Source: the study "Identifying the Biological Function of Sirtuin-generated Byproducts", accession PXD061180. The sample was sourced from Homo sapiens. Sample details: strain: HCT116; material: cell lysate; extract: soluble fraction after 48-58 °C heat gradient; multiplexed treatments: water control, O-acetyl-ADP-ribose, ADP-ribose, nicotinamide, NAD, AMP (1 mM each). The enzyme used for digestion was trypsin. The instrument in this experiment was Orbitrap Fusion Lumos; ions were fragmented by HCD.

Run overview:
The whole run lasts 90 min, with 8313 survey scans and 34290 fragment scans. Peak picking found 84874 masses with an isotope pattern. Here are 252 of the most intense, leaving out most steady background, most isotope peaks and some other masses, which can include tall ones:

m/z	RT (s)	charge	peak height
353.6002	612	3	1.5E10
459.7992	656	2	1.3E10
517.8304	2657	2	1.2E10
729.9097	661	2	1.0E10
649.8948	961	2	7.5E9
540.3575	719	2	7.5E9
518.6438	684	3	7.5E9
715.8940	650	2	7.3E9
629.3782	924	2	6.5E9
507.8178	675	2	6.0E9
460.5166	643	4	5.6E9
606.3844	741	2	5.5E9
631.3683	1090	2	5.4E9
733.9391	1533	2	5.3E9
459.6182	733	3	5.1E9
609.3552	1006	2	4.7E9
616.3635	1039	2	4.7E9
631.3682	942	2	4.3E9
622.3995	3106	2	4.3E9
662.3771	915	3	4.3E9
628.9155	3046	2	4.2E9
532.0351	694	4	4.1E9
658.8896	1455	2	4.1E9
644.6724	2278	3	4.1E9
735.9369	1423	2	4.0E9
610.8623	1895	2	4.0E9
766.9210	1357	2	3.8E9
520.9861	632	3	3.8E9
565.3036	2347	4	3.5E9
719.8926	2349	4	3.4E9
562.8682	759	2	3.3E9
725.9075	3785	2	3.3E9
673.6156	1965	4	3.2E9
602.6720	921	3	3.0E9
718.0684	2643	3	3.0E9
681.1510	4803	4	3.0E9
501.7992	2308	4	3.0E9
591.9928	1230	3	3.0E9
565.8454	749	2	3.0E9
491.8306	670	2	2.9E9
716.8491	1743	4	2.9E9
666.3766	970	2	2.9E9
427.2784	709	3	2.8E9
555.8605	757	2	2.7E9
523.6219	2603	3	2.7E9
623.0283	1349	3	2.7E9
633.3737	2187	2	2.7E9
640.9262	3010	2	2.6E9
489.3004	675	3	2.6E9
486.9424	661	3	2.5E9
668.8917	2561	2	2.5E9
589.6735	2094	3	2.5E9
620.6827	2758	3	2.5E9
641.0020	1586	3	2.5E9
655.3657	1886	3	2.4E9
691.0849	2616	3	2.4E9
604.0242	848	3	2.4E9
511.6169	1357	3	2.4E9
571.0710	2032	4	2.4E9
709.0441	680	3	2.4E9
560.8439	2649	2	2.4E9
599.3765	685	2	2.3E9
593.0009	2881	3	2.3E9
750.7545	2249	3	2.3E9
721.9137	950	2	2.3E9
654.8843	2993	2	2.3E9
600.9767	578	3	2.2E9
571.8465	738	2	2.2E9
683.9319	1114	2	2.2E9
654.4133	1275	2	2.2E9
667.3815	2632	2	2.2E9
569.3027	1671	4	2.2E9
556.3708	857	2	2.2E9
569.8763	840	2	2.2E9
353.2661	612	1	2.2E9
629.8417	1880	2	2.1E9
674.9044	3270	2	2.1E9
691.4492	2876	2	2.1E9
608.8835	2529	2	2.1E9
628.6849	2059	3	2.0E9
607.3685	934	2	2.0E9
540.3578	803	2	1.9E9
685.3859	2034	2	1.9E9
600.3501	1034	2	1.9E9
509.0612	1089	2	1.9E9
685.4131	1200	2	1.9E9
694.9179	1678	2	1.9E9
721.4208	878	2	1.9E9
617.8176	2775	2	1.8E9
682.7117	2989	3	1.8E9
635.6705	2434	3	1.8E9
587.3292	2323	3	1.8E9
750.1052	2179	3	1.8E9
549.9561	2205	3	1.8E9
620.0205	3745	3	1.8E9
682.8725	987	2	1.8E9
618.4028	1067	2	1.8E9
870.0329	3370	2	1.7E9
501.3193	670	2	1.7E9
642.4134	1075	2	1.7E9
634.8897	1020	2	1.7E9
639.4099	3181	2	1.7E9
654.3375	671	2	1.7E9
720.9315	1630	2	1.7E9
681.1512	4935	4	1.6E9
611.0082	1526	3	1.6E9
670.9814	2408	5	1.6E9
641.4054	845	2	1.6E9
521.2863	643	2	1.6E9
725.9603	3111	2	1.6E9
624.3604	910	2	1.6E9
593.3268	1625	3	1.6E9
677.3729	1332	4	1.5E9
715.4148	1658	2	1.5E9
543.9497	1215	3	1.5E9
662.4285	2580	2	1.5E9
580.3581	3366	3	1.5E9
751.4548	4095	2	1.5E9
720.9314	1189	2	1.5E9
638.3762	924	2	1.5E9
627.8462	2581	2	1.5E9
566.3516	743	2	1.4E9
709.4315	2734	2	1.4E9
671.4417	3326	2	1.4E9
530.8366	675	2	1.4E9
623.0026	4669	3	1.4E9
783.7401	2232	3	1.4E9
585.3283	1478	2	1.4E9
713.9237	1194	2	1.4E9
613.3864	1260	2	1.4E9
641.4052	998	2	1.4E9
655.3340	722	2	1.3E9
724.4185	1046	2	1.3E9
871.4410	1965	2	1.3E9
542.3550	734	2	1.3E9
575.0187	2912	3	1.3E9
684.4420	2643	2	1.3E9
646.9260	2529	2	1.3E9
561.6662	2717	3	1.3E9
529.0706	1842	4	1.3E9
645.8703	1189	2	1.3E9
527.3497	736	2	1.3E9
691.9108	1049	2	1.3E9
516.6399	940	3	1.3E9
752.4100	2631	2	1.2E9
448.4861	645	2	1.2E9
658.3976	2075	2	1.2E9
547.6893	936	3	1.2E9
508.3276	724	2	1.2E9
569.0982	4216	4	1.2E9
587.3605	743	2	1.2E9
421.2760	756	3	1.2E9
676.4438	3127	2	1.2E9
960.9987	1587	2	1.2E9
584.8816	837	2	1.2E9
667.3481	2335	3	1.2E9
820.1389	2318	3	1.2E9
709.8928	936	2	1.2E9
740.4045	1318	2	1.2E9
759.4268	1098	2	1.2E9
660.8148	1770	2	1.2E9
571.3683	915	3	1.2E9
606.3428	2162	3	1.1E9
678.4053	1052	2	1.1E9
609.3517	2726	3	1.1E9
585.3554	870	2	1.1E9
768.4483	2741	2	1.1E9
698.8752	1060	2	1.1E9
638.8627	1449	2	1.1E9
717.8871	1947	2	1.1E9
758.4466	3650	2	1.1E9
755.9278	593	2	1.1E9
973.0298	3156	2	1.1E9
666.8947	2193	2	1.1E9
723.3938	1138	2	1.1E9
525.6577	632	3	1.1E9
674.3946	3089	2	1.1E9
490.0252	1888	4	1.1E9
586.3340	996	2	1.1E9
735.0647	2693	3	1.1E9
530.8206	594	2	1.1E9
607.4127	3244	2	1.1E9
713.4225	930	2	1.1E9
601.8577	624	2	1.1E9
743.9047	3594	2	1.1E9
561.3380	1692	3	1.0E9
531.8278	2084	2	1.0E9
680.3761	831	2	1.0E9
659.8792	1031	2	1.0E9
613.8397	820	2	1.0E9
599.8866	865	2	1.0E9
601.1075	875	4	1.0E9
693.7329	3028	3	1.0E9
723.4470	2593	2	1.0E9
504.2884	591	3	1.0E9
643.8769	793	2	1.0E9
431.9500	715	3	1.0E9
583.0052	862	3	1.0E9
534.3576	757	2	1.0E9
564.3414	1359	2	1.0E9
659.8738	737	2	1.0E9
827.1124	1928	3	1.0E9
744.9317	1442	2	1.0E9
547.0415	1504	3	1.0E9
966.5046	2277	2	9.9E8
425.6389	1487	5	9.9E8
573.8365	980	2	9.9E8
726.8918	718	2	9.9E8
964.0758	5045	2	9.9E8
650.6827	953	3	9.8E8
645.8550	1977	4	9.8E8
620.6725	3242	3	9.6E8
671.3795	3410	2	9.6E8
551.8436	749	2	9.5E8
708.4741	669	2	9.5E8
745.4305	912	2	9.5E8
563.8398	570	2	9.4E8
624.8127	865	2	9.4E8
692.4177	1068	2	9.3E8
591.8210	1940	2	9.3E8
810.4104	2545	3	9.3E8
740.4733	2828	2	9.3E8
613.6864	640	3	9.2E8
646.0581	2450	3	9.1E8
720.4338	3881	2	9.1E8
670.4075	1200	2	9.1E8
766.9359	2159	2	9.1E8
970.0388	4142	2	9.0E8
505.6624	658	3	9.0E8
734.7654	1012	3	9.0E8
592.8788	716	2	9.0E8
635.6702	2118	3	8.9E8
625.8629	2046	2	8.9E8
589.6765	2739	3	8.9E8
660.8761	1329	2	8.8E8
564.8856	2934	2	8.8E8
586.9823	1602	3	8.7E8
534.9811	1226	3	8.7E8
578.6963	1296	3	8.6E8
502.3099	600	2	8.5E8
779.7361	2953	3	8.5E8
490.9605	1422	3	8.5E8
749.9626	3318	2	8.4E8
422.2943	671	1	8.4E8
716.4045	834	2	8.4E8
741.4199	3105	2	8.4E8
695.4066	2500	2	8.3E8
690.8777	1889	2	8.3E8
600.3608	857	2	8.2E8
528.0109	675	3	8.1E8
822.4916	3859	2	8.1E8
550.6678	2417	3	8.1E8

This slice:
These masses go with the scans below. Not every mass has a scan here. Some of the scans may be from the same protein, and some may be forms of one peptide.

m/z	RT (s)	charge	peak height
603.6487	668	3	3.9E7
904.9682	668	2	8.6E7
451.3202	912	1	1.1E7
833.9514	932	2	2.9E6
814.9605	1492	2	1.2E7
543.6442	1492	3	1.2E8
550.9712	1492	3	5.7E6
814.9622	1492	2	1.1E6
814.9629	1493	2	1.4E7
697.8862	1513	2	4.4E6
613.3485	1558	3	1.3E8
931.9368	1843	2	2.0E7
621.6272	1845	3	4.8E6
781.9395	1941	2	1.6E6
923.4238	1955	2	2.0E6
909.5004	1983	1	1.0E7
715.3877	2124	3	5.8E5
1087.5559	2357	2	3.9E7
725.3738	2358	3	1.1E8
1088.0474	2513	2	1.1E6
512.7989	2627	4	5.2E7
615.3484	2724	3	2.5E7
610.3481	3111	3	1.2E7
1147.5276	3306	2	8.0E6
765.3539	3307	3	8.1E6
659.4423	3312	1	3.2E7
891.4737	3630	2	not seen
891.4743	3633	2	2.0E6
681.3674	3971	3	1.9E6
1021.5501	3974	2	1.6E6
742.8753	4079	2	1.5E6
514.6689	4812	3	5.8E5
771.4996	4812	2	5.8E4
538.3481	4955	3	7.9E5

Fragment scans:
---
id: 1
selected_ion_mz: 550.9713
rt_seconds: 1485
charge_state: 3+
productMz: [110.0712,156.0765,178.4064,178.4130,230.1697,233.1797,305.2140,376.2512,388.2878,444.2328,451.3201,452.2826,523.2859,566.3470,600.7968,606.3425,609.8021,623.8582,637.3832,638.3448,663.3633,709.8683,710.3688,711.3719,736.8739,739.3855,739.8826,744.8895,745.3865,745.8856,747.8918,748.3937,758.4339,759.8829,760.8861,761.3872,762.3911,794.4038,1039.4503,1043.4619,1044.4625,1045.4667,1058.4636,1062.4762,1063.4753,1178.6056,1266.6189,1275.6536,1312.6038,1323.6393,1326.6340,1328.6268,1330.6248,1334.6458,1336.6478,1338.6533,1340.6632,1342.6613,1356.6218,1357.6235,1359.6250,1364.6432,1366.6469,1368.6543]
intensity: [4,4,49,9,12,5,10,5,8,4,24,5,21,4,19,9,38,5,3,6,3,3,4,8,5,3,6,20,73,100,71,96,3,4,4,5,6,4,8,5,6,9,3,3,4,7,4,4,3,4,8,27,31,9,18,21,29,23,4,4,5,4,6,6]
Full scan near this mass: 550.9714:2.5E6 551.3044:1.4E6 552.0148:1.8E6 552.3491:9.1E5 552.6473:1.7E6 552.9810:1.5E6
Assignment: no reliable match

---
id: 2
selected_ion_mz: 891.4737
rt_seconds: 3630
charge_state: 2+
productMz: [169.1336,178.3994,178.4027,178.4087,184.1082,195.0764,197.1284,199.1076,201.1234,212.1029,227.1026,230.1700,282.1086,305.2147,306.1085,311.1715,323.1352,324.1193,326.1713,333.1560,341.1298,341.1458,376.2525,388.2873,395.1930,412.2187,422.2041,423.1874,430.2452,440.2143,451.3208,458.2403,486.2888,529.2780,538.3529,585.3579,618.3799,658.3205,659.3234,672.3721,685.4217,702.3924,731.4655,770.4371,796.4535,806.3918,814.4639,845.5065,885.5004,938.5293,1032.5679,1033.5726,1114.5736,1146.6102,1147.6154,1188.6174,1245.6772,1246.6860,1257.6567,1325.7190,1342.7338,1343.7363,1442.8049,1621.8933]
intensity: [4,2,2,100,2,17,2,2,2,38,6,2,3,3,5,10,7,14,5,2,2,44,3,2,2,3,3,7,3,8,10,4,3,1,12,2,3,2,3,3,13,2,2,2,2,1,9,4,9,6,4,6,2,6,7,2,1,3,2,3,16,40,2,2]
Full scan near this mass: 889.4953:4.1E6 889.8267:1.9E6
Assignment: NPEVPVNFAEFSK[+304.2071] [high, 99%]
Protein: High mobility group protein B3 (HMGB3, O15347)
Fragment annotation:
341.1458,b3
212.1029,b2
195.0764,b2-NH3
1342.7338,y9
324.1193,b3-NH3
685.4217,y3
538.3529,y2
451.3208,y1
311.1715,PVN internal
885.5004,y5
814.4639,y4
440.2143,b4
423.1874,b4-NH3
1147.6154,y7+i
323.1352,b3-H2O
227.1026,PE internal
1146.6102,y7
326.1713,PEV internal
169.1336,VP-CO internal
1032.5679,y6
458.2403,PVNF internal
305.2147,intact tag
412.2187,a4
1325.7190,y9-NH3
422.2041,b4-H2O
197.1284,VP internal
658.3205,PVNFAE internal
184.1082,a2
333.1560,NFA internal
796.4535,y4-H2O
199.1076,PE-CO internal
1245.6772,y8
529.2780,PVNFA internal

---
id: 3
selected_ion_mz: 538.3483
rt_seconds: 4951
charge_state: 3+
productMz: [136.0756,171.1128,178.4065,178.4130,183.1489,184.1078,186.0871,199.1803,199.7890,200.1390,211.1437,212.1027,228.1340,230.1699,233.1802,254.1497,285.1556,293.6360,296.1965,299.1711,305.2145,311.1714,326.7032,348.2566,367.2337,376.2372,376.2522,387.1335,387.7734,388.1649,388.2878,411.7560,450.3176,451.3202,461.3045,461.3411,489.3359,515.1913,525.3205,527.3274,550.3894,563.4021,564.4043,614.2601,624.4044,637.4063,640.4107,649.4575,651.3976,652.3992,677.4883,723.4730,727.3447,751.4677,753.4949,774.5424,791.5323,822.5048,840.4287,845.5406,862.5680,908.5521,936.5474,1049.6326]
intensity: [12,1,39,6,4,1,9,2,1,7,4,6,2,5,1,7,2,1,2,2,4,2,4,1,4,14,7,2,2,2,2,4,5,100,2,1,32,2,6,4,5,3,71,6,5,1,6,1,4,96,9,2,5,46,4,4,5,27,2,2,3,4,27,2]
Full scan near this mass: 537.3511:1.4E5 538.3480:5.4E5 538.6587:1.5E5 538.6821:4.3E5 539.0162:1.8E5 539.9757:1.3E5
Assignment: [+304.2071]-ALYVANLIK[+304.2071] [high, 99%]
Protein: Aldehyde dehydrogenase, mitochondrial (ALDH2, P05091)
Fragment annotation:
451.3202,y1
652.3992,b3
564.4043,y2
751.4677,b4
489.3359,b2
822.5048,b5
936.5474,b6
136.0756,imm. Y
677.4883,y3
186.0871,AN internal
200.1390,NL-CO internal
376.2522,b1
624.4044,a3
791.5323,y4
908.5521,a6
305.2145,intact tag
862.5680,y5
228.1340,NL internal
285.1556,VAN internal
299.1711,ANL internal
1049.6326,b7
723.4730,a4
845.5406,y5-NH3
171.1128,VA internal
461.3411,a2
348.2566,a1

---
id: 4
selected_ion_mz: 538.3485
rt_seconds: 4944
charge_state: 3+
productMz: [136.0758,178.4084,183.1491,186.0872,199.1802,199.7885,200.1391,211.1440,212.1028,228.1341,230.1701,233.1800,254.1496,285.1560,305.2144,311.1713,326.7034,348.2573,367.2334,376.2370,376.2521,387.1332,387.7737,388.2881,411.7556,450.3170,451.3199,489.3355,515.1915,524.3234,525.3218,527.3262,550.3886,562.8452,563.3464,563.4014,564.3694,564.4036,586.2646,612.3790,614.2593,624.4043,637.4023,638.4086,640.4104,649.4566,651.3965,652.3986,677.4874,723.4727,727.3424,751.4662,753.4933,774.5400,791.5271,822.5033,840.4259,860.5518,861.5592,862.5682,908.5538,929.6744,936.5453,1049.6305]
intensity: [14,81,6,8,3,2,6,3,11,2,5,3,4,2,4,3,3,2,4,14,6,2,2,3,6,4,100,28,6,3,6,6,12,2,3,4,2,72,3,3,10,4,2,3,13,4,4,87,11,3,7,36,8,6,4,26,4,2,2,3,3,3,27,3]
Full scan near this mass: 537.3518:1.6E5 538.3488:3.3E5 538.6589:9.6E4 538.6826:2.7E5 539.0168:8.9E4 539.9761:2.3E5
Same precursor as scan 3 and at about the same time. Shared peaks include scan 3's b5, b6, b7, y1, y2, y3, y4 and y5.
Assignment: [+304.2071]-ALYVANLIK[+304.2071] [high, 99%]
Protein: Aldehyde dehydrogenase, mitochondrial (ALDH2, P05091)
Fragment annotation:
451.3199,y1
652.3986,b3
564.4036,y2
751.4662,b4
489.3355,b2
936.5453,b6
822.5033,b5
136.0758,imm. Y
677.4874,y3
186.0872,AN internal
376.2521,b1
200.1391,NL-CO internal
305.2144,intact tag
791.5271,y4
624.4043,a3
908.5538,a6
723.4727,a4
1049.6305,b7
862.5682,y5
285.1560,VAN internal
228.1341,NL internal
348.2573,a1

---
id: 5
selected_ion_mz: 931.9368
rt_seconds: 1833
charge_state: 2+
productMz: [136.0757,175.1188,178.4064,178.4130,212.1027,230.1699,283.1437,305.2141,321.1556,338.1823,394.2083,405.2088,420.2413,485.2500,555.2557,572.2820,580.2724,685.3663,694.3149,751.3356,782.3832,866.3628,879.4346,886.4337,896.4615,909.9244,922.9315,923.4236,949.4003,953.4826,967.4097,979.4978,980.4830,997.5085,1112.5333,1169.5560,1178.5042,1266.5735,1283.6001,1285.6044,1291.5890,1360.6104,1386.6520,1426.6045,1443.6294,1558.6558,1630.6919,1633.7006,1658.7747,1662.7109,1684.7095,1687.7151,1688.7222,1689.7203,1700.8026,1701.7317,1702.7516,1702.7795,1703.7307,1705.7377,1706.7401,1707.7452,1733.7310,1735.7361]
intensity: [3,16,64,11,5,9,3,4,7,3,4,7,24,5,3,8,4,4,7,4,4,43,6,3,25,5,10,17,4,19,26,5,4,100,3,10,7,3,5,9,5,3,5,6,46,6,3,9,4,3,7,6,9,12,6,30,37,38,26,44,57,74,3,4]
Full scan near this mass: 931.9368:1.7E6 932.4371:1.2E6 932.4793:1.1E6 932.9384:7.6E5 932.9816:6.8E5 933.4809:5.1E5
Assignment: [+304.2071]-DC[+57.0215]NGDTPNLSFYR [high, 99%]
Protein: Opioid growth factor receptor (OGFR, Q9NZT2)
Fragment annotation:
997.5085,y8
1443.6294,y12
866.3628,b5
967.4097,b6
896.4615,y7
420.2413,b1
923.4236,p-NH3(2+)
175.1188,y1
922.9315,p-H2O(2+)
1169.5560,y10
572.2820,y4
1178.5042,b8
694.3149,b3
321.1556,y2-NH3
1426.6045,y12-NH3
879.4346,y7-NH3
485.2500,y3
1283.6001,y11
1291.5890,b9
979.4978,y8-H2O
212.1027,PN internal
580.2724,b2
782.3832,y6-NH3
949.4003,b6-H2O
980.4830,y8-NH3
305.2141,intact tag
751.3356,b4
685.3663,y5
1112.5333,y9
555.2557,y4-NH3
1266.5735,y11-NH3
1360.6104,b10-H2O
136.0757,imm. Y
338.1823,y2

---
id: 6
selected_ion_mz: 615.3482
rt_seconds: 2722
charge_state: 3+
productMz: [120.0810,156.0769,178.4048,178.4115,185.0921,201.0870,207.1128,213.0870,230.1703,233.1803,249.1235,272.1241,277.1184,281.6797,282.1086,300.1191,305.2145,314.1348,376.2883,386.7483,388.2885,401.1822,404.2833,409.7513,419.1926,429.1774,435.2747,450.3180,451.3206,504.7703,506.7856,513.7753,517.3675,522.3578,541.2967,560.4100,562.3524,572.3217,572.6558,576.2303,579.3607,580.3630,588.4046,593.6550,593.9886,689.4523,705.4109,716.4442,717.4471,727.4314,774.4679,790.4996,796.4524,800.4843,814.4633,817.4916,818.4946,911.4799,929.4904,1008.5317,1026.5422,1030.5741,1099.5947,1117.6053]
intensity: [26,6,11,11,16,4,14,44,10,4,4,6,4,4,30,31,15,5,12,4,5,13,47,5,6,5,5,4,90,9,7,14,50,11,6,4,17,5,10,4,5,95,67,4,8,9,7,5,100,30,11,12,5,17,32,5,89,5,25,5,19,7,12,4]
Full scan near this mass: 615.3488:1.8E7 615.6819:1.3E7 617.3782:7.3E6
Assignment: [+304.2071]-VLAETPDSFEK[+304.2071] [high, 99%]
Protein: Nuclear pore complex protein Nup88 (NUP88, Q99567)
Fragment annotation:
717.4471,b4
580.3630,y2
451.3206,y1
818.4946,b5
588.4046,b3
517.3675,b2
404.2833,b1
213.0870,PD internal
814.4633,y4
300.1191,PDS internal
727.4314,y3
282.1086,PDS-H2O internal
120.0810,imm. F
929.4904,y5
1026.5422,y6
562.3524,y2-H2O
800.4843,b5-H2O
185.0921,PD-CO internal
305.2145,intact tag
513.7753,y6(2+)
1099.5947,b8-H2O
790.4996,a5
376.2883,a1
504.7703,y6-H2O(2+)
689.4523,a4
1030.5741,b7
911.4799,y5-H2O
1008.5317,y6-H2O
314.1348,TPD internal
796.4524,y4-H2O
281.6797,y2-H2O(2+)
201.0870,AE internal
277.1184,FE internal
576.2303,PDSFE internal
249.1235,FE-CO internal
1117.6053,b8
560.4100,a3

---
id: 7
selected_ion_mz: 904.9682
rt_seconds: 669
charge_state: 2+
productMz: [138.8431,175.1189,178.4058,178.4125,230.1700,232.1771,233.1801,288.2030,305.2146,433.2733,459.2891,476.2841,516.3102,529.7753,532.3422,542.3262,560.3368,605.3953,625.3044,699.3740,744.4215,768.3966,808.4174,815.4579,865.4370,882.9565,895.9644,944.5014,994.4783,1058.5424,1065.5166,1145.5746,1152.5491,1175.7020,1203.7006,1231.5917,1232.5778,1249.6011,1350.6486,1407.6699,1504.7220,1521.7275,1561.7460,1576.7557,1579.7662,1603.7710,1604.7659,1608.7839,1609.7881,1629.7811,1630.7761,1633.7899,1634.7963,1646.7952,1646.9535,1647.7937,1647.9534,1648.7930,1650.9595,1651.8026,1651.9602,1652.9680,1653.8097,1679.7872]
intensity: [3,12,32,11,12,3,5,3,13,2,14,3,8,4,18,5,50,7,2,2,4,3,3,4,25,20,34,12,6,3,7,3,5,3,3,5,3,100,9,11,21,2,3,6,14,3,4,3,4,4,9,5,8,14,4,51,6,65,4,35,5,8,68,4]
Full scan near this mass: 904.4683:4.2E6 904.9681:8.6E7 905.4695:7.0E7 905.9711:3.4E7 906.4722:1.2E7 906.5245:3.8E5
Assignment: [+304.2071]-PGTPSAEGGSTSSTLR [high, 99%]
Protein: General transcription factor IIF subunit 1 (GTF2F1, P35269)
Fragment annotation:
1249.6011,y13
560.3368,b3
895.9644,p-H2O(2+)
865.4370,y9
532.3422,a3
459.2891,b2
305.2146,intact tag
944.5014,b7
175.1189,y1
1407.6699,y15
1350.6486,y14
1065.5166,y11
994.4783,y10
1231.5917,y13-H2O
1152.5491,y12
542.3262,b3-H2O
744.4215,b5
815.4579,b6
1232.5778,y13-NH3
1058.5424,b9
1145.5746,b10
288.2030,y2
476.2841,y4
808.4174,y8
1521.7275,b14
625.3044,y13(2+)

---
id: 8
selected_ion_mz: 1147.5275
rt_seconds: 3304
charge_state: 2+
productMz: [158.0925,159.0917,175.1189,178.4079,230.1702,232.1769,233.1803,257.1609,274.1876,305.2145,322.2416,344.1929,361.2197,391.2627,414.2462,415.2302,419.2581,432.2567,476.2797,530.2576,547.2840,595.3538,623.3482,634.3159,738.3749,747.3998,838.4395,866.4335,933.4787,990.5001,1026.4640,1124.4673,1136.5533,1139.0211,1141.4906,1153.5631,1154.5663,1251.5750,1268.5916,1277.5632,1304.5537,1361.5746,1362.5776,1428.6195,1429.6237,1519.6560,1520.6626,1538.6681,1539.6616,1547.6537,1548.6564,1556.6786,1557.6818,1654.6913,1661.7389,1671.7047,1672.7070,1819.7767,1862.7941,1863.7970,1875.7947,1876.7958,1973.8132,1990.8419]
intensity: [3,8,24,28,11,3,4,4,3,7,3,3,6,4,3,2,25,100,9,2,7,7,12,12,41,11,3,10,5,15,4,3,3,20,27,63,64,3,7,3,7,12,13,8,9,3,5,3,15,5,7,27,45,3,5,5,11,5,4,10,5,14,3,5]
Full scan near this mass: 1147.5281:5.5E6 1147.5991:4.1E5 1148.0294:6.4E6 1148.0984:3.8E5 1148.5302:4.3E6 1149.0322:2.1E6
Assignment: [+304.2071]-NGFDQC[+57.0215]DYGWLSDASVR [high, 99%]
Protein: Versican core protein (VCAN, P13611)
Fragment annotation:
432.2567,y4
1154.5663,y10+i
1153.5631,y10
1557.6818,y13+i
738.3749,b4
1556.6786,y13
1141.4906,b7
419.2581,b1
175.1189,y1
1139.0211,p-NH3(2+)
990.5001,y9
1539.6616,y13-NH3
1362.5776,b9+i
634.3159,y6
1361.5746,b9
623.3482,b3
747.3998,y7
866.4335,b5
1863.7970,b13+i
1429.6237,y12+i
476.2797,b2
159.0917,imm. W
1428.6195,y12
1268.5916,y11
595.3538,a3
305.2145,intact tag
1304.5537,b8
547.2840,y5
1548.6564,b10+i
361.2197,y3
1875.7947,y16
933.4787,y8
1671.7047,y14
1547.6537,b10
257.1609,y2-NH3
1026.4640,b6
1862.7941,b13
391.2627,a1
1654.6913,y14-NH3
1124.4673,b7-NH3
1538.6681,y13-H2O
344.1929,y3-NH3
274.1876,y2
1251.5750,y11-NH3
158.0925,y1-NH3
1519.6560,a10
414.2462,y4-H2O
838.4395,a5
530.2576,y5-NH3
415.2302,y4-NH3

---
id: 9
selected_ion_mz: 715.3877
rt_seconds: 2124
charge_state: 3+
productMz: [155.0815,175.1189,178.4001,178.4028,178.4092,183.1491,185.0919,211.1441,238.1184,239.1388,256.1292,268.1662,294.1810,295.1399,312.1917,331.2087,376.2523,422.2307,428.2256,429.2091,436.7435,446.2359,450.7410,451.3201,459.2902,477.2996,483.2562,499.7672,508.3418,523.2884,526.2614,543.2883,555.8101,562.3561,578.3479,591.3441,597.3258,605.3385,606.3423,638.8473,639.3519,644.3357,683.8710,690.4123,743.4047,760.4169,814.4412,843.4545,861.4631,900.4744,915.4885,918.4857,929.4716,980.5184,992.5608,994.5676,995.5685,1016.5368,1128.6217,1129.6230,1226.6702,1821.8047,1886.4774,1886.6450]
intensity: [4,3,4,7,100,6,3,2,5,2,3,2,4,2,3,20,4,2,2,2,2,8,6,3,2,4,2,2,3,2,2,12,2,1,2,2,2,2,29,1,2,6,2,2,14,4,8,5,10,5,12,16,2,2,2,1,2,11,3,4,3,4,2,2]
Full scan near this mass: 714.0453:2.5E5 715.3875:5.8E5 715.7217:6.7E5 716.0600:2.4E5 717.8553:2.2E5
Assignment: [+304.2071]-ATEPGTGPLTTAVTPN[+0.9840]GVR [high, 99%]
Protein: Isoform 5 of Seizure 6-like protein 2 (SEZ6L2, Q6UXD5-5) (or a close relative)
Fragment annotation:
606.3423,b3
331.2087,y3
918.4857,b7
743.4047,y7
915.4885,y9
543.2883,y5
1016.5368,y10
861.4631,b6
814.4412,y8
446.2359,y4
183.1491,PL-CO internal
644.3357,y6
900.4744,b7-H2O
843.4545,b6-H2O
238.1184,PGT-H2O internal
760.4169,b5
1129.6230,y11
155.0815,PG internal
477.2996,b2
294.1810,PLT-H2O internal
376.2523,b1
312.1917,PLT internal
175.1189,y1
1128.6217,b9
1226.6702,y12
256.1292,PGT internal
428.2256,y4-H2O
578.3479,a3
211.1441,PL internal
429.2091,y4-NH3
459.2902,b2-H2O
268.1662,GPL internal
526.2614,y5-NH3
523.2884,PGTGPL internal
499.7672,y10-H2O(2+)
683.8710,y14-H2O(2+)

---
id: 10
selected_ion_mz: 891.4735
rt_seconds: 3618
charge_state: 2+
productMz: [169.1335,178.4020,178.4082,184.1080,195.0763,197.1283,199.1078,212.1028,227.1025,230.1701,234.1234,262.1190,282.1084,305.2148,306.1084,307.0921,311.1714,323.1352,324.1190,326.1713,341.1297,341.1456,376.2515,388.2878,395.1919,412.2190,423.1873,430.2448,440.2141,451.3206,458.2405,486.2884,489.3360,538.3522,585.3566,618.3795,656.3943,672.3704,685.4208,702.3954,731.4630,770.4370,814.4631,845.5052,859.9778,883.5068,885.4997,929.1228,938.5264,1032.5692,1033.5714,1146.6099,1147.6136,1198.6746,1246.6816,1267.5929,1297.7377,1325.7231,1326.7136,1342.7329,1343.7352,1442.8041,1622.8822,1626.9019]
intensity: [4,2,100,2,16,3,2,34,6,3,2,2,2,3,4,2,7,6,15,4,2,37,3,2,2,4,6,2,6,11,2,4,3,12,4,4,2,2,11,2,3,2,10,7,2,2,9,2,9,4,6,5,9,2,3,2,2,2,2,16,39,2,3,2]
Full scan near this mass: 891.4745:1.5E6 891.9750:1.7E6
Same precursor as scan 2 and at about the same time. Shared peaks include scan 2's y1, y2, y3, y4, y5, y6, y7 and y9.
Assignment: NPEVPVNFAEFSK[+304.2071] [high, 99%]
Protein: High mobility group protein B3 (HMGB3, O15347)
Fragment annotation:
341.1456,b3
212.1028,b2
1342.7329,y9
195.0763,b2-NH3
324.1190,b3-NH3
538.3522,y2
451.3206,y1
685.4208,y3
814.4631,y4
885.4997,y5
311.1714,PVN internal
227.1025,PE internal
423.1873,b4-NH3
440.2141,b4
323.1352,b3-H2O
1146.6099,y7
412.2190,a4
1032.5692,y6
326.1713,PEV internal
169.1335,VP-CO internal
305.2148,intact tag
197.1283,VP internal
458.2405,PVNF internal
199.1078,PE-CO internal
262.1190,NF internal
184.1080,a2
234.1234,NF-CO internal

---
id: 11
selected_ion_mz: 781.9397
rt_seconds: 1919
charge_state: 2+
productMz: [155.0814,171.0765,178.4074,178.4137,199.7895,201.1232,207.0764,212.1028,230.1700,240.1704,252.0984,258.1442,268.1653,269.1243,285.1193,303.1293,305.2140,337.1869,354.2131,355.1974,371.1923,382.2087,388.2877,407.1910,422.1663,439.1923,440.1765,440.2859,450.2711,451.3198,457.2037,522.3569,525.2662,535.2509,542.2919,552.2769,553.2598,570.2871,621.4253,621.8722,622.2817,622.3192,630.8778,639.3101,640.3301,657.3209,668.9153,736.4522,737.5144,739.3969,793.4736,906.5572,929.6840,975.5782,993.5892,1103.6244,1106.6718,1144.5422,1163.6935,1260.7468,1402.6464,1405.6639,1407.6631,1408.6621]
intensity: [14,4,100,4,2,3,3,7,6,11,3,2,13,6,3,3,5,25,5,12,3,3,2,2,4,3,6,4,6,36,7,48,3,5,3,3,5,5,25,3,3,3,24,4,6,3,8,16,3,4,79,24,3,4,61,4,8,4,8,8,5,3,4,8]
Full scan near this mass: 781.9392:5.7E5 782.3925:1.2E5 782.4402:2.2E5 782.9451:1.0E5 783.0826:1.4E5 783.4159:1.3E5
Assignment: STNPGISIGDVAK[+304.2071] [high, 99%]
Protein: High mobility group protein B3 (HMGB3, O15347)
Fragment annotation:
793.4736,y5
993.5892,y7
522.3569,y2
451.3198,y1
621.4253,y3
630.8778,y10(2+)
906.5572,y6
736.4522,y4
155.0814,PG internal
268.1653,PGI internal
355.1974,PGIS internal
1106.6718,y8
1163.6935,y9
1260.7468,y10
457.2037,b5
212.1028,NP internal
269.1243,NPG internal
440.1765,b5-NH3
305.2140,intact tag
570.2871,b6
553.2598,b6-NH3
171.0765,b2-H2O
639.3101,b7-H2O
975.5782,y7-H2O
382.2087,NPGI internal
657.3209,b7
621.8722,y10-H2O(2+)
303.1293,b3
285.1193,b3-H2O
201.1232,IS internal
552.2769,b6-H2O
439.1923,b5-H2O
542.2919,a6
258.1442,GIS internal

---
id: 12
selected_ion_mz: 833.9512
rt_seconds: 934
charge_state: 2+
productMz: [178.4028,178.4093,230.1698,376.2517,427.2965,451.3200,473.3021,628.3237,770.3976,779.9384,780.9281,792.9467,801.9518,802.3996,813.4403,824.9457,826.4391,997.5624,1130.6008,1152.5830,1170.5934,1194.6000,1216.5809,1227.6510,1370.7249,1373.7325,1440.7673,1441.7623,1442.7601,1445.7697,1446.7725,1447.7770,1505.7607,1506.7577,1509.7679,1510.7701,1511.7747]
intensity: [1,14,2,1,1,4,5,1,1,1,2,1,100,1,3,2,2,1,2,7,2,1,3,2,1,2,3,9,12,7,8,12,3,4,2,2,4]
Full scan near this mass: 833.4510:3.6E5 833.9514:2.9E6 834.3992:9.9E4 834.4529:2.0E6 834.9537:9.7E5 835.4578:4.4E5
Assignment: unassigned

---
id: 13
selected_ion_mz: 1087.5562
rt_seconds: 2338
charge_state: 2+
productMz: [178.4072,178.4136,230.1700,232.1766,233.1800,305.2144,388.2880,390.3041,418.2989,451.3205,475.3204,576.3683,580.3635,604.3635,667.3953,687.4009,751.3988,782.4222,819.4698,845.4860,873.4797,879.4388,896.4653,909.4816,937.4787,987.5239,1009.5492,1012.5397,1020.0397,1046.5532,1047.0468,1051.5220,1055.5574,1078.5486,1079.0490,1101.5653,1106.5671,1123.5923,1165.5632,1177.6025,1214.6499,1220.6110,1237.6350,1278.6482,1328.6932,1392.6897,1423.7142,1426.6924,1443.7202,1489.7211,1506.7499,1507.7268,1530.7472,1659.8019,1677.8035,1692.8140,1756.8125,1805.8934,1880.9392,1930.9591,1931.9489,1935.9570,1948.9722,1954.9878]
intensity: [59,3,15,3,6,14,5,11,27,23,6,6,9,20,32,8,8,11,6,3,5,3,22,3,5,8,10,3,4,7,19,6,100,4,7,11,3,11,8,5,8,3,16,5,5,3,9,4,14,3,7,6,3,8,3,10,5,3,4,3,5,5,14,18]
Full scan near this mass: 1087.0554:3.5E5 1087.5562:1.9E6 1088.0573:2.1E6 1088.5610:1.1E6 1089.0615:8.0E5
Assignment: [+304.2071]-LGEM[+15.9949]WNNLNDSEK[+304.2071] [high, 99%]
Protein: High mobility group protein B3 (HMGB3, O15347)
Fragment annotation:
1055.5574,p-CH4SO(2+)
667.3953,y3
418.2989,b1
451.3205,y1
896.4653,y5
604.3635,b3
1237.6350,y8
305.2144,intact tag
1443.7202,b10-CH4SO
782.4222,y4
390.3041,a1
1101.5653,b7-CH4SO
1123.5923,y7
1692.8140,y12-CH4SO
1009.5492,y6
1423.7142,y9
580.3635,y2
687.4009,b4-CH4SO
1214.6499,b8-CH4SO
1659.8019,b12-CH4SO
1165.5632,b7
987.5239,b6-CH4SO
751.3988,b4
1079.0490,p-NH3(2+)
1506.7499,y10-CH4SO
1507.7268,b10
475.3204,b2
576.3683,a3
1051.5220,b6
1756.8125,y12
1278.6482,b8
937.4787,b5
873.4797,b5-CH4SO
1328.6932,b9-CH4SO
1078.5486,p-H2O(2+)
1530.7472,b11-CH4SO
1392.6897,b9
909.4816,a5
1489.7211,b10-H2O
879.4388,y5-NH3
1220.6110,y8-NH3
1106.5671,y7-NH3

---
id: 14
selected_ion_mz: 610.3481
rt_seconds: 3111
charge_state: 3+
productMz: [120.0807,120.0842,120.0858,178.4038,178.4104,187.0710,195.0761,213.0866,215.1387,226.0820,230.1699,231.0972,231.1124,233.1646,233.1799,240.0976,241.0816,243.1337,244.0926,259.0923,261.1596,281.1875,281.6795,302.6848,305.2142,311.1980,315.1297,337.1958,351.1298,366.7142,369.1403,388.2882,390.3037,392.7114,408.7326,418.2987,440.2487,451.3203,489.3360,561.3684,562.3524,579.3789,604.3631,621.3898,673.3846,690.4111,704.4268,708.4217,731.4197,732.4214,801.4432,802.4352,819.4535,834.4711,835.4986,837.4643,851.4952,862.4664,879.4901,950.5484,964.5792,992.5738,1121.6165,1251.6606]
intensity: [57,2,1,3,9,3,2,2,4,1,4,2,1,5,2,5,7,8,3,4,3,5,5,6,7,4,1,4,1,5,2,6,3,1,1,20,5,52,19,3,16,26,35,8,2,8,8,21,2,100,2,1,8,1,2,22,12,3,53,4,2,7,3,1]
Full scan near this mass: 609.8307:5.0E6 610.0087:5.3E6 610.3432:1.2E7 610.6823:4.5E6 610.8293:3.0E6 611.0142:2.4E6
Assignment: [+304.2071]-LADQFLEEQK[+304.2071] [high, 99%]
Protein: Protein GOLM2 (GOLM2, Q6P4E1)
Fragment annotation:
732.4214,b4
120.0807,imm. F
879.4901,b5
451.3203,y1
604.3631,b3
579.3789,y2
837.4643,y4
708.4217,y3
418.2987,b1
489.3360,b2
562.3524,y2-NH3
851.4952,a5
243.1337,LE internal
690.4111,y3-H2O
704.4268,a4
819.4535,y4-H2O
305.2142,intact tag
992.5738,b6
241.0816,EE-H2O internal
281.6795,y2-NH3(2+)
233.1646,FL-CO internal
215.1387,LE-CO internal
259.0923,EE internal
950.5484,y5
244.0926,DQ internal
561.3684,y2-H2O
1121.6165,b7
390.3037,a1
187.0710,AD internal
862.4664,b5-NH3
261.1596,FL internal
231.0972,EE-CO internal
964.5792,a6
315.1297,ADQ internal

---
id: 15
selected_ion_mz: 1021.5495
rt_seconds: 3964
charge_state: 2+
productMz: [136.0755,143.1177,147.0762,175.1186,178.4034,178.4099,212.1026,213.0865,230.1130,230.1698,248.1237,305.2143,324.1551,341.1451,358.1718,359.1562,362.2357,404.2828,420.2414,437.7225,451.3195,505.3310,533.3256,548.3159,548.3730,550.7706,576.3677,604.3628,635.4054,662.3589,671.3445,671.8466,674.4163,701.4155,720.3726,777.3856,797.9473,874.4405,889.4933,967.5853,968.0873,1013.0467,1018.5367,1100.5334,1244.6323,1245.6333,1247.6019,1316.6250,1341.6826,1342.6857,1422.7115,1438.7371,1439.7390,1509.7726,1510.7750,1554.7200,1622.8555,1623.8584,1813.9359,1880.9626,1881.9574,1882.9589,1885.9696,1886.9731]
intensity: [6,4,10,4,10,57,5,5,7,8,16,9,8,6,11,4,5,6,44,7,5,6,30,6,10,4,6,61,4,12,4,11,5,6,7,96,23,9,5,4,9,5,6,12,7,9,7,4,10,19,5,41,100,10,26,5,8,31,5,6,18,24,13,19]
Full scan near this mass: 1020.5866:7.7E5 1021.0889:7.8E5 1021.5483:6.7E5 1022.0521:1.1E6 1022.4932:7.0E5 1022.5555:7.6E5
Assignment: [+304.2071]-DIAPPPEEC[+57.0215]LQLLSR [high, 99%]
Protein: Nuclear pore complex protein Nup88 (NUP88, Q99567)
Fragment annotation:
604.3628,b3
420.2414,b1
1438.7371,y12
533.3256,b2
1341.6826,y11
1509.7726,y13
305.2143,intact tag
1245.6333,y10+i
324.1551,PPE internal
1622.8555,y14
1244.6323,y10
576.3677,a3
505.3310,a2
1018.5367,y8
701.4155,b4
889.4933,y7
671.3445,y11(2+)
175.1186,y1

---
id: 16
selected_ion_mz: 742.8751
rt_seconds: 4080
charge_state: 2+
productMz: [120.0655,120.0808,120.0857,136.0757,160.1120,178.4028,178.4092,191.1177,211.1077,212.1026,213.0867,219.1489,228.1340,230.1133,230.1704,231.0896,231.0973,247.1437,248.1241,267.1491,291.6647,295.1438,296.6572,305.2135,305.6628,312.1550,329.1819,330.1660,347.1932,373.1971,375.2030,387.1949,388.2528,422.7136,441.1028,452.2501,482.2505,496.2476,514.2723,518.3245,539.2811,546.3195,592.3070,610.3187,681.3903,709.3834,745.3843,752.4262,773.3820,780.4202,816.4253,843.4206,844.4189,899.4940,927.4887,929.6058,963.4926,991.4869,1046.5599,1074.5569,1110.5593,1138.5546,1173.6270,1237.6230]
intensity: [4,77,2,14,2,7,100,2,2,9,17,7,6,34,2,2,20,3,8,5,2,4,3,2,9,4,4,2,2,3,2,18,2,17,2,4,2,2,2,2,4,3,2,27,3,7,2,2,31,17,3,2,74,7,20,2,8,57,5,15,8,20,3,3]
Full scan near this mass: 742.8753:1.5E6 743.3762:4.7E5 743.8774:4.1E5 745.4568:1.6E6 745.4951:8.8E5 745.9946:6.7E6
Assignment: [+304.2071]-M[+15.9949]SAYAFFVQT [high, 99%]
Protein: High mobility group protein B3 (HMGB3, O15347)
Fragment annotation:
120.0808,imm. F
844.4189,b5
991.4869,b6
230.1133,y2-H2O
773.3820,b4
610.3187,b3
231.0973,y2-NH3
927.4887,b6-CH4SO
1138.5546,b7
780.4202,b5-CH4SO
1074.5569,b7-CH4SO
136.0757,imm. Y
248.1241,y2
963.4926,a6
1110.5593,a7
219.1489,FV-CO internal
709.3834,b4-CH4SO
228.1340,VQ internal
267.1491,FF-CO internal
452.2501,b1
295.1438,FF internal
329.1819,y3-H2O
120.0655,y1
539.2811,b2
1173.6270,b8-CH4SO
1237.6230,b8
546.3195,b3-CH4SO
247.1437,FV internal
816.4253,a5
745.3843,a4
347.1932,y3
592.3070,b3-H2O
305.2135,intact tag
330.1660,y3-NH3
375.2030,FVQ internal

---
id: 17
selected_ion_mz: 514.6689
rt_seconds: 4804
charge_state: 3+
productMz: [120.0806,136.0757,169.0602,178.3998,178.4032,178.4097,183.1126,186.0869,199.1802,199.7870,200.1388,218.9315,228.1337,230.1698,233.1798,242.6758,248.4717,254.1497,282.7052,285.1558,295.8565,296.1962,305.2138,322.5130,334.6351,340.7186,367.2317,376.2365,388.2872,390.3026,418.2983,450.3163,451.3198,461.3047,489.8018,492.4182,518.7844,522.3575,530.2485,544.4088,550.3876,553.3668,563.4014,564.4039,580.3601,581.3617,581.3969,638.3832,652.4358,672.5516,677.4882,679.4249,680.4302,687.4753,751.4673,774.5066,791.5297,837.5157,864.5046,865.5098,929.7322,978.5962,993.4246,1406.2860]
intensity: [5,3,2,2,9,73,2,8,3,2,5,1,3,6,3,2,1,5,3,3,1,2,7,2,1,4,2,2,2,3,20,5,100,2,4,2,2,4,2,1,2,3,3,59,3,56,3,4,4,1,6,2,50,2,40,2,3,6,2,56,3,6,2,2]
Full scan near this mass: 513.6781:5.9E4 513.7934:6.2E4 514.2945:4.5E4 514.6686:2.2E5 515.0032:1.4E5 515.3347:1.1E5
Compared with scan 3, the neutral mass is about 71.04 Da lighter. Recurring here: scan 3's y1, y2, y3 and y4. Moved by the same mass: scan 3's b2 to 418.2983 (b1 here), b3 to 581.3617 (b2 here), b4 to 680.4302 (b3 here), b5 to 751.4673 (b4 here), b6 to 865.5098 (b5 here).
Assignment: [+304.2071]-LYVANLIK[+304.2071] [high, 99%]
Protein: Aldehyde dehydrogenase, mitochondrial (ALDH2, P05091)
Fragment annotation:
451.3198,y1
564.4039,y2
865.5098,b5
581.3617,b2
680.4302,b3
751.4673,b4
418.2983,b1
186.0869,AN internal
305.2138,intact tag
978.5962,b6
677.4882,y3
837.5157,a5
200.1388,NL-CO internal
652.4358,a3
228.1337,NL internal
390.3026,a1
553.3668,a2
136.0757,imm. Y
285.1558,VAN internal
791.5297,y4
282.7052,y2(2+)
774.5066,y4-NH3

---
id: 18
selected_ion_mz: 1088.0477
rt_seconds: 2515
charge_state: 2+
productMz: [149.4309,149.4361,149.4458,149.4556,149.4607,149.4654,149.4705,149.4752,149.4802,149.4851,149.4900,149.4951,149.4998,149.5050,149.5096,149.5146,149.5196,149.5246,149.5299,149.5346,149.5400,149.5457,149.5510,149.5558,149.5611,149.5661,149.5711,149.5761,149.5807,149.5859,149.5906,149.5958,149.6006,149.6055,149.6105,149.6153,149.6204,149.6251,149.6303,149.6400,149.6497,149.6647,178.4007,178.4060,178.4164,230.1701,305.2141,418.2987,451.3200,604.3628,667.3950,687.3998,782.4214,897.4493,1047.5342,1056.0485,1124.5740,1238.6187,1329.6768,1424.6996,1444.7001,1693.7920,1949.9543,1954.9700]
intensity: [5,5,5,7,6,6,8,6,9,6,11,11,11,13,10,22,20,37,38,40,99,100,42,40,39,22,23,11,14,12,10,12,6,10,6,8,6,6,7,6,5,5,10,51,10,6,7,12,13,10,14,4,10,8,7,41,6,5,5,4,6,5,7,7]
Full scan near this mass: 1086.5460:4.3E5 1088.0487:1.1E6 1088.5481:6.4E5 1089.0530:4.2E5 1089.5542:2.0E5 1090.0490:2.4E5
Against scan 13, this peptide measures about 0.98 Da heavier. Recurring here: that scan's b1, b3, y1, y3 and y4. Moved by the same mass: that scan's y5 to 897.4493, y7 to 1124.5740, y8 to 1238.6187, y9 to 1424.6996.
Assignment: [+304.2071]-LGEM[+15.9949]WNNLN[+0.9840]DSEK[+304.2071] [fairly high, 85%]
Protein: High mobility group protein B3 (HMGB3, O15347)
Fragment annotation:
1056.0485,p-CH4SO(2+)
667.3950,y3
451.3200,y1
418.2987,b1
604.3628,b3
782.4214,y4
897.4493,y5
305.2141,intact tag
1444.7001,b10-CH4SO
1124.5740,y7
1329.6768,b9-CH4SO
1238.6187,y8
1693.7920,y12-CH4SO
687.3998,b4-CH4SO
1424.6996,y9

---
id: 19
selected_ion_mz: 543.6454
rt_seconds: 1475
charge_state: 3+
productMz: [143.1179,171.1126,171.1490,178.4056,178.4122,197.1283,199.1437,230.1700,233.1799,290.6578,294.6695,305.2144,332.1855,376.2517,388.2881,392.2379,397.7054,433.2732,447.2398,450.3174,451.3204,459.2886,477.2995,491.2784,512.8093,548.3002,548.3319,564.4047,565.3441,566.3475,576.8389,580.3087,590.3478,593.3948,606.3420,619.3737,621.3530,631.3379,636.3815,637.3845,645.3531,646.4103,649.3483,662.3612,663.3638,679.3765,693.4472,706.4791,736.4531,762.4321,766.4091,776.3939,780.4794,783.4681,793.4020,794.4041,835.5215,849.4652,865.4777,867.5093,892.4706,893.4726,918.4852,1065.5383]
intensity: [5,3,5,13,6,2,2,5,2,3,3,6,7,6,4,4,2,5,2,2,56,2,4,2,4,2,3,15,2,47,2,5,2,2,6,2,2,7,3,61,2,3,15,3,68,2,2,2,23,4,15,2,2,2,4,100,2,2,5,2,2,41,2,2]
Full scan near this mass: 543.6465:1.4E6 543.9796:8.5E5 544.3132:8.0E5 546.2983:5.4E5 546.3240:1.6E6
Assignment: [+304.2071]-ATEGMVVADK[+304.2071] [high, 99%]
Protein: Proteasome subunit beta type-7 (PSMB7, Q99436)
Fragment annotation:
794.4041,b5
663.3638,b4
637.3845,y3
451.3204,y1
566.3475,y2
893.4726,b6
736.4531,y4
766.4091,a5
376.2517,b1
305.2144,intact tag
606.3420,b3
865.4777,a6
143.1179,VA-CO internal
171.1490,VV-CO internal
477.2995,b2
171.1126,VA internal
548.3319,y2-H2O
835.5215,y5
645.3531,b4-H2O
776.3939,b5-H2O
619.3737,y3-H2O
199.1437,VV internal
459.2886,b2-H2O

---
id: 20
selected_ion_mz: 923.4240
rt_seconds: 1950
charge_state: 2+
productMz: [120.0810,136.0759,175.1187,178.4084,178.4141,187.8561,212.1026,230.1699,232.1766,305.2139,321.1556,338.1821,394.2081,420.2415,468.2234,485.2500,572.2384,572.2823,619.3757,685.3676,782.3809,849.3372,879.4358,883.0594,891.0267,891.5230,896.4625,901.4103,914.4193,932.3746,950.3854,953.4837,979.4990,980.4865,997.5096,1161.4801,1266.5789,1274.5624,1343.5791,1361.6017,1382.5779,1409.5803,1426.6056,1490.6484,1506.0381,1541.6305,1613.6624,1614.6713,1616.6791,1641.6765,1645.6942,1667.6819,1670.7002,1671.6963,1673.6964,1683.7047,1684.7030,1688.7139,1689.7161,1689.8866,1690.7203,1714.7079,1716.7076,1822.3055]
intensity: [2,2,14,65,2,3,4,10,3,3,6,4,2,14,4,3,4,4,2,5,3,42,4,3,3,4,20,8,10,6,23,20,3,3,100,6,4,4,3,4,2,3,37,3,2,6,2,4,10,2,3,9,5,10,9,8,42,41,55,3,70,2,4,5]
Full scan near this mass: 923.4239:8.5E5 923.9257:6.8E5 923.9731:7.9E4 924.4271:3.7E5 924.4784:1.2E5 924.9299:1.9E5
Relative to scan 5, the neutral mass is about 17.03 Da lighter. Shared peaks include that scan's b1, y1, y2, y3, y4, y5, y7 and y8. Shifted by that mass: that scan's b5 to 849.3372, b6 to 950.3854, b8 to 1161.4801, b9 to 1274.5624, y11 to 1266.5789.
Assignment: [+304.2071]-DC[+57.0215]N[-17.0265]GDTPNLSFYR [medium, 70%]
Protein: Opioid growth factor receptor (OGFR, Q9NZT2), if the peptide is right
Fragment annotation:
997.5096,y8
849.3372,b5
1426.6056,y12
950.3854,b6
896.4625,y7
175.1187,y1
420.2415,b1
914.4193,p-H2O(2+)
1161.4801,b8
321.1556,y2-NH3
932.3746,b6-H2O
685.3676,y5
212.1026,PN internal
572.2823,y4
1274.5624,b9
1361.6017,b10
338.1821,y2
468.2234,y3-NH3
879.4358,y7-NH3
1266.5789,y11
1409.5803,y12-NH3
1343.5791,b10-H2O
979.4990,y8-H2O
782.3809,y6-NH3
485.2500,y3
305.2139,intact tag
980.4865,y8-NH3
1490.6484,b11-H2O
136.0759,imm. Y
120.0810,imm. F

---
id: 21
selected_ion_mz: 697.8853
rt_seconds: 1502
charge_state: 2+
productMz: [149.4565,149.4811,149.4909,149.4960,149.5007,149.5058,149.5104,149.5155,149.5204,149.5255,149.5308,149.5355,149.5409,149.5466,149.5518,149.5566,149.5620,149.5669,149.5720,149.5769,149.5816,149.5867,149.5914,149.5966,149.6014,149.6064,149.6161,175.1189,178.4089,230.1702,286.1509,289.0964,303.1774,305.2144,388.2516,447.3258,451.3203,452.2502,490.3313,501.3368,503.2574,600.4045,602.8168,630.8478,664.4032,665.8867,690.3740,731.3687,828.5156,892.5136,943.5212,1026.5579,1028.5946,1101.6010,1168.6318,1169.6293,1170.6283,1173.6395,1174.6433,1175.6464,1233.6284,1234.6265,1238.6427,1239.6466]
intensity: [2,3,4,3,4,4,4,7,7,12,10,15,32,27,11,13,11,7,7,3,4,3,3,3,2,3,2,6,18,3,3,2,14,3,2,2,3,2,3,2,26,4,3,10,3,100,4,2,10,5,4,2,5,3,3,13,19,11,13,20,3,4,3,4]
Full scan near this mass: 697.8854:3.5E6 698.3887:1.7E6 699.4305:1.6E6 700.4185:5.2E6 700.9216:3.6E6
Assignment: [+304.2071]-M[+15.9949]LVLDAEQR [fairly high, 90%]
Protein: Mitogen-activated protein kinase 12 (MAPK12, P53778)
Fragment annotation:
665.8867,p-CH4SO(2+)
503.2574,y4
303.1774,y2
828.5156,b5-CH4SO
175.1189,y1
1028.5946,b7-CH4SO
892.5136,b5
943.5212,y8
600.4045,b3-CH4SO
286.1509,y2-NH3
305.2144,intact tag
664.4032,b3
452.2502,b1
501.3368,b2-CH4SO
731.3687,y6

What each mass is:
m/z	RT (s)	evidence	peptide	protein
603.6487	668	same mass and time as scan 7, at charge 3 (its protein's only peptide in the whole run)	[+304.2071]-PGTPSAEGGSTSSTLR	GTF2F1 (rests on one peptide)
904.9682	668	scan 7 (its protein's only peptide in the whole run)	[+304.2071]-PGTPSAEGGSTSSTLR	GTF2F1 (rests on one peptide)
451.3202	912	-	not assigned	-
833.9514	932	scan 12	not assigned	-
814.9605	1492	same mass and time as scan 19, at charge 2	[+304.2071]-ATEGMVVADK[+304.2071]	PSMB7
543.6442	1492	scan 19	[+304.2071]-ATEGMVVADK[+304.2071]	PSMB7
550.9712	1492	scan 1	not assigned	-
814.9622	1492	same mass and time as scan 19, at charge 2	[+304.2071]-ATEGMVVADK[+304.2071]	PSMB7
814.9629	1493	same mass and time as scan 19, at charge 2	[+304.2071]-ATEGMVVADK[+304.2071]	PSMB7
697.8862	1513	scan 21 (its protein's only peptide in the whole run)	[+304.2071]-M[+15.9949]LVLDAEQR	MAPK12 (rests on one peptide)
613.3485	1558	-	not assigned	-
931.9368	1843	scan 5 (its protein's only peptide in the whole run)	[+304.2071]-DC[+57.0215]NGDTPNLSFYR	OGFR (rests on one peptide)
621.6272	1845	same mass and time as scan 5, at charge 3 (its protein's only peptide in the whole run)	[+304.2071]-DC[+57.0215]NGDTPNLSFYR	OGFR (rests on one peptide)
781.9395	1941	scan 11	STNPGISIGDVAK[+304.2071]	HMGB3
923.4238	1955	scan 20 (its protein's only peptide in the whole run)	[+304.2071]-DC[+57.0215]N[-17.0265]GDTPNLSFYR (uncertain)	OGFR, if the peptide is right (rests on one peptide)
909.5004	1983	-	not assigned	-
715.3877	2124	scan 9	[+304.2071]-ATEPGTGPLTTAVTPN[+0.9840]GVR	SEZ6L2 (or a close relative)
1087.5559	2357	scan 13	[+304.2071]-LGEM[+15.9949]WNNLNDSEK[+304.2071]	HMGB3
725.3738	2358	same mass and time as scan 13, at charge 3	[+304.2071]-LGEM[+15.9949]WNNLNDSEK[+304.2071]	HMGB3
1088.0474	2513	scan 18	[+304.2071]-LGEM[+15.9949]WNNLN[+0.9840]DSEK[+304.2071]	HMGB3
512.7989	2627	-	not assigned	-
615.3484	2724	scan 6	[+304.2071]-VLAETPDSFEK[+304.2071]	NUP88
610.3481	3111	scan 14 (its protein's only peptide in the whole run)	[+304.2071]-LADQFLEEQK[+304.2071]	GOLM2 (rests on one peptide)
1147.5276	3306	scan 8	[+304.2071]-NGFDQC[+57.0215]DYGWLSDASVR	VCAN
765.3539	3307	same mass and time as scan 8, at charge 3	[+304.2071]-NGFDQC[+57.0215]DYGWLSDASVR	VCAN
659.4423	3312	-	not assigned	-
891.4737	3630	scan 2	NPEVPVNFAEFSK[+304.2071]	HMGB3
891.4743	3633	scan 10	NPEVPVNFAEFSK[+304.2071]	HMGB3
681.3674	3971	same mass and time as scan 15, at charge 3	[+304.2071]-DIAPPPEEC[+57.0215]LQLLSR	NUP88
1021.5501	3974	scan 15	[+304.2071]-DIAPPPEEC[+57.0215]LQLLSR	NUP88
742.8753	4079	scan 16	[+304.2071]-M[+15.9949]SAYAFFVQT	HMGB3
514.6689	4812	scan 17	[+304.2071]-LYVANLIK[+304.2071]	ALDH2
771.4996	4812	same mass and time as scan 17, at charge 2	[+304.2071]-LYVANLIK[+304.2071]	ALDH2
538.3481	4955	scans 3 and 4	[+304.2071]-ALYVANLIK[+304.2071]	ALDH2

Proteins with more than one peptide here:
- Scans 2, 10, 11, 13, 16 and 18: 4 peptides of High mobility group protein B3 (HMGB3, O15347). These scans cover residues 13-22, 31-43, 113-125 and 127-139 of its 200 residues.
- Scans 3, 4 and 17: 2 peptides of Aldehyde dehydrogenase, mitochondrial (ALDH2, P05091). These scans cover residues 218-226 of its 517 residues.
- Scans 6 and 15: 2 peptides of Nuclear pore complex protein Nup88 (NUP88, Q99567). These scans cover residues 521-531 and 553-567 of its 741 residues.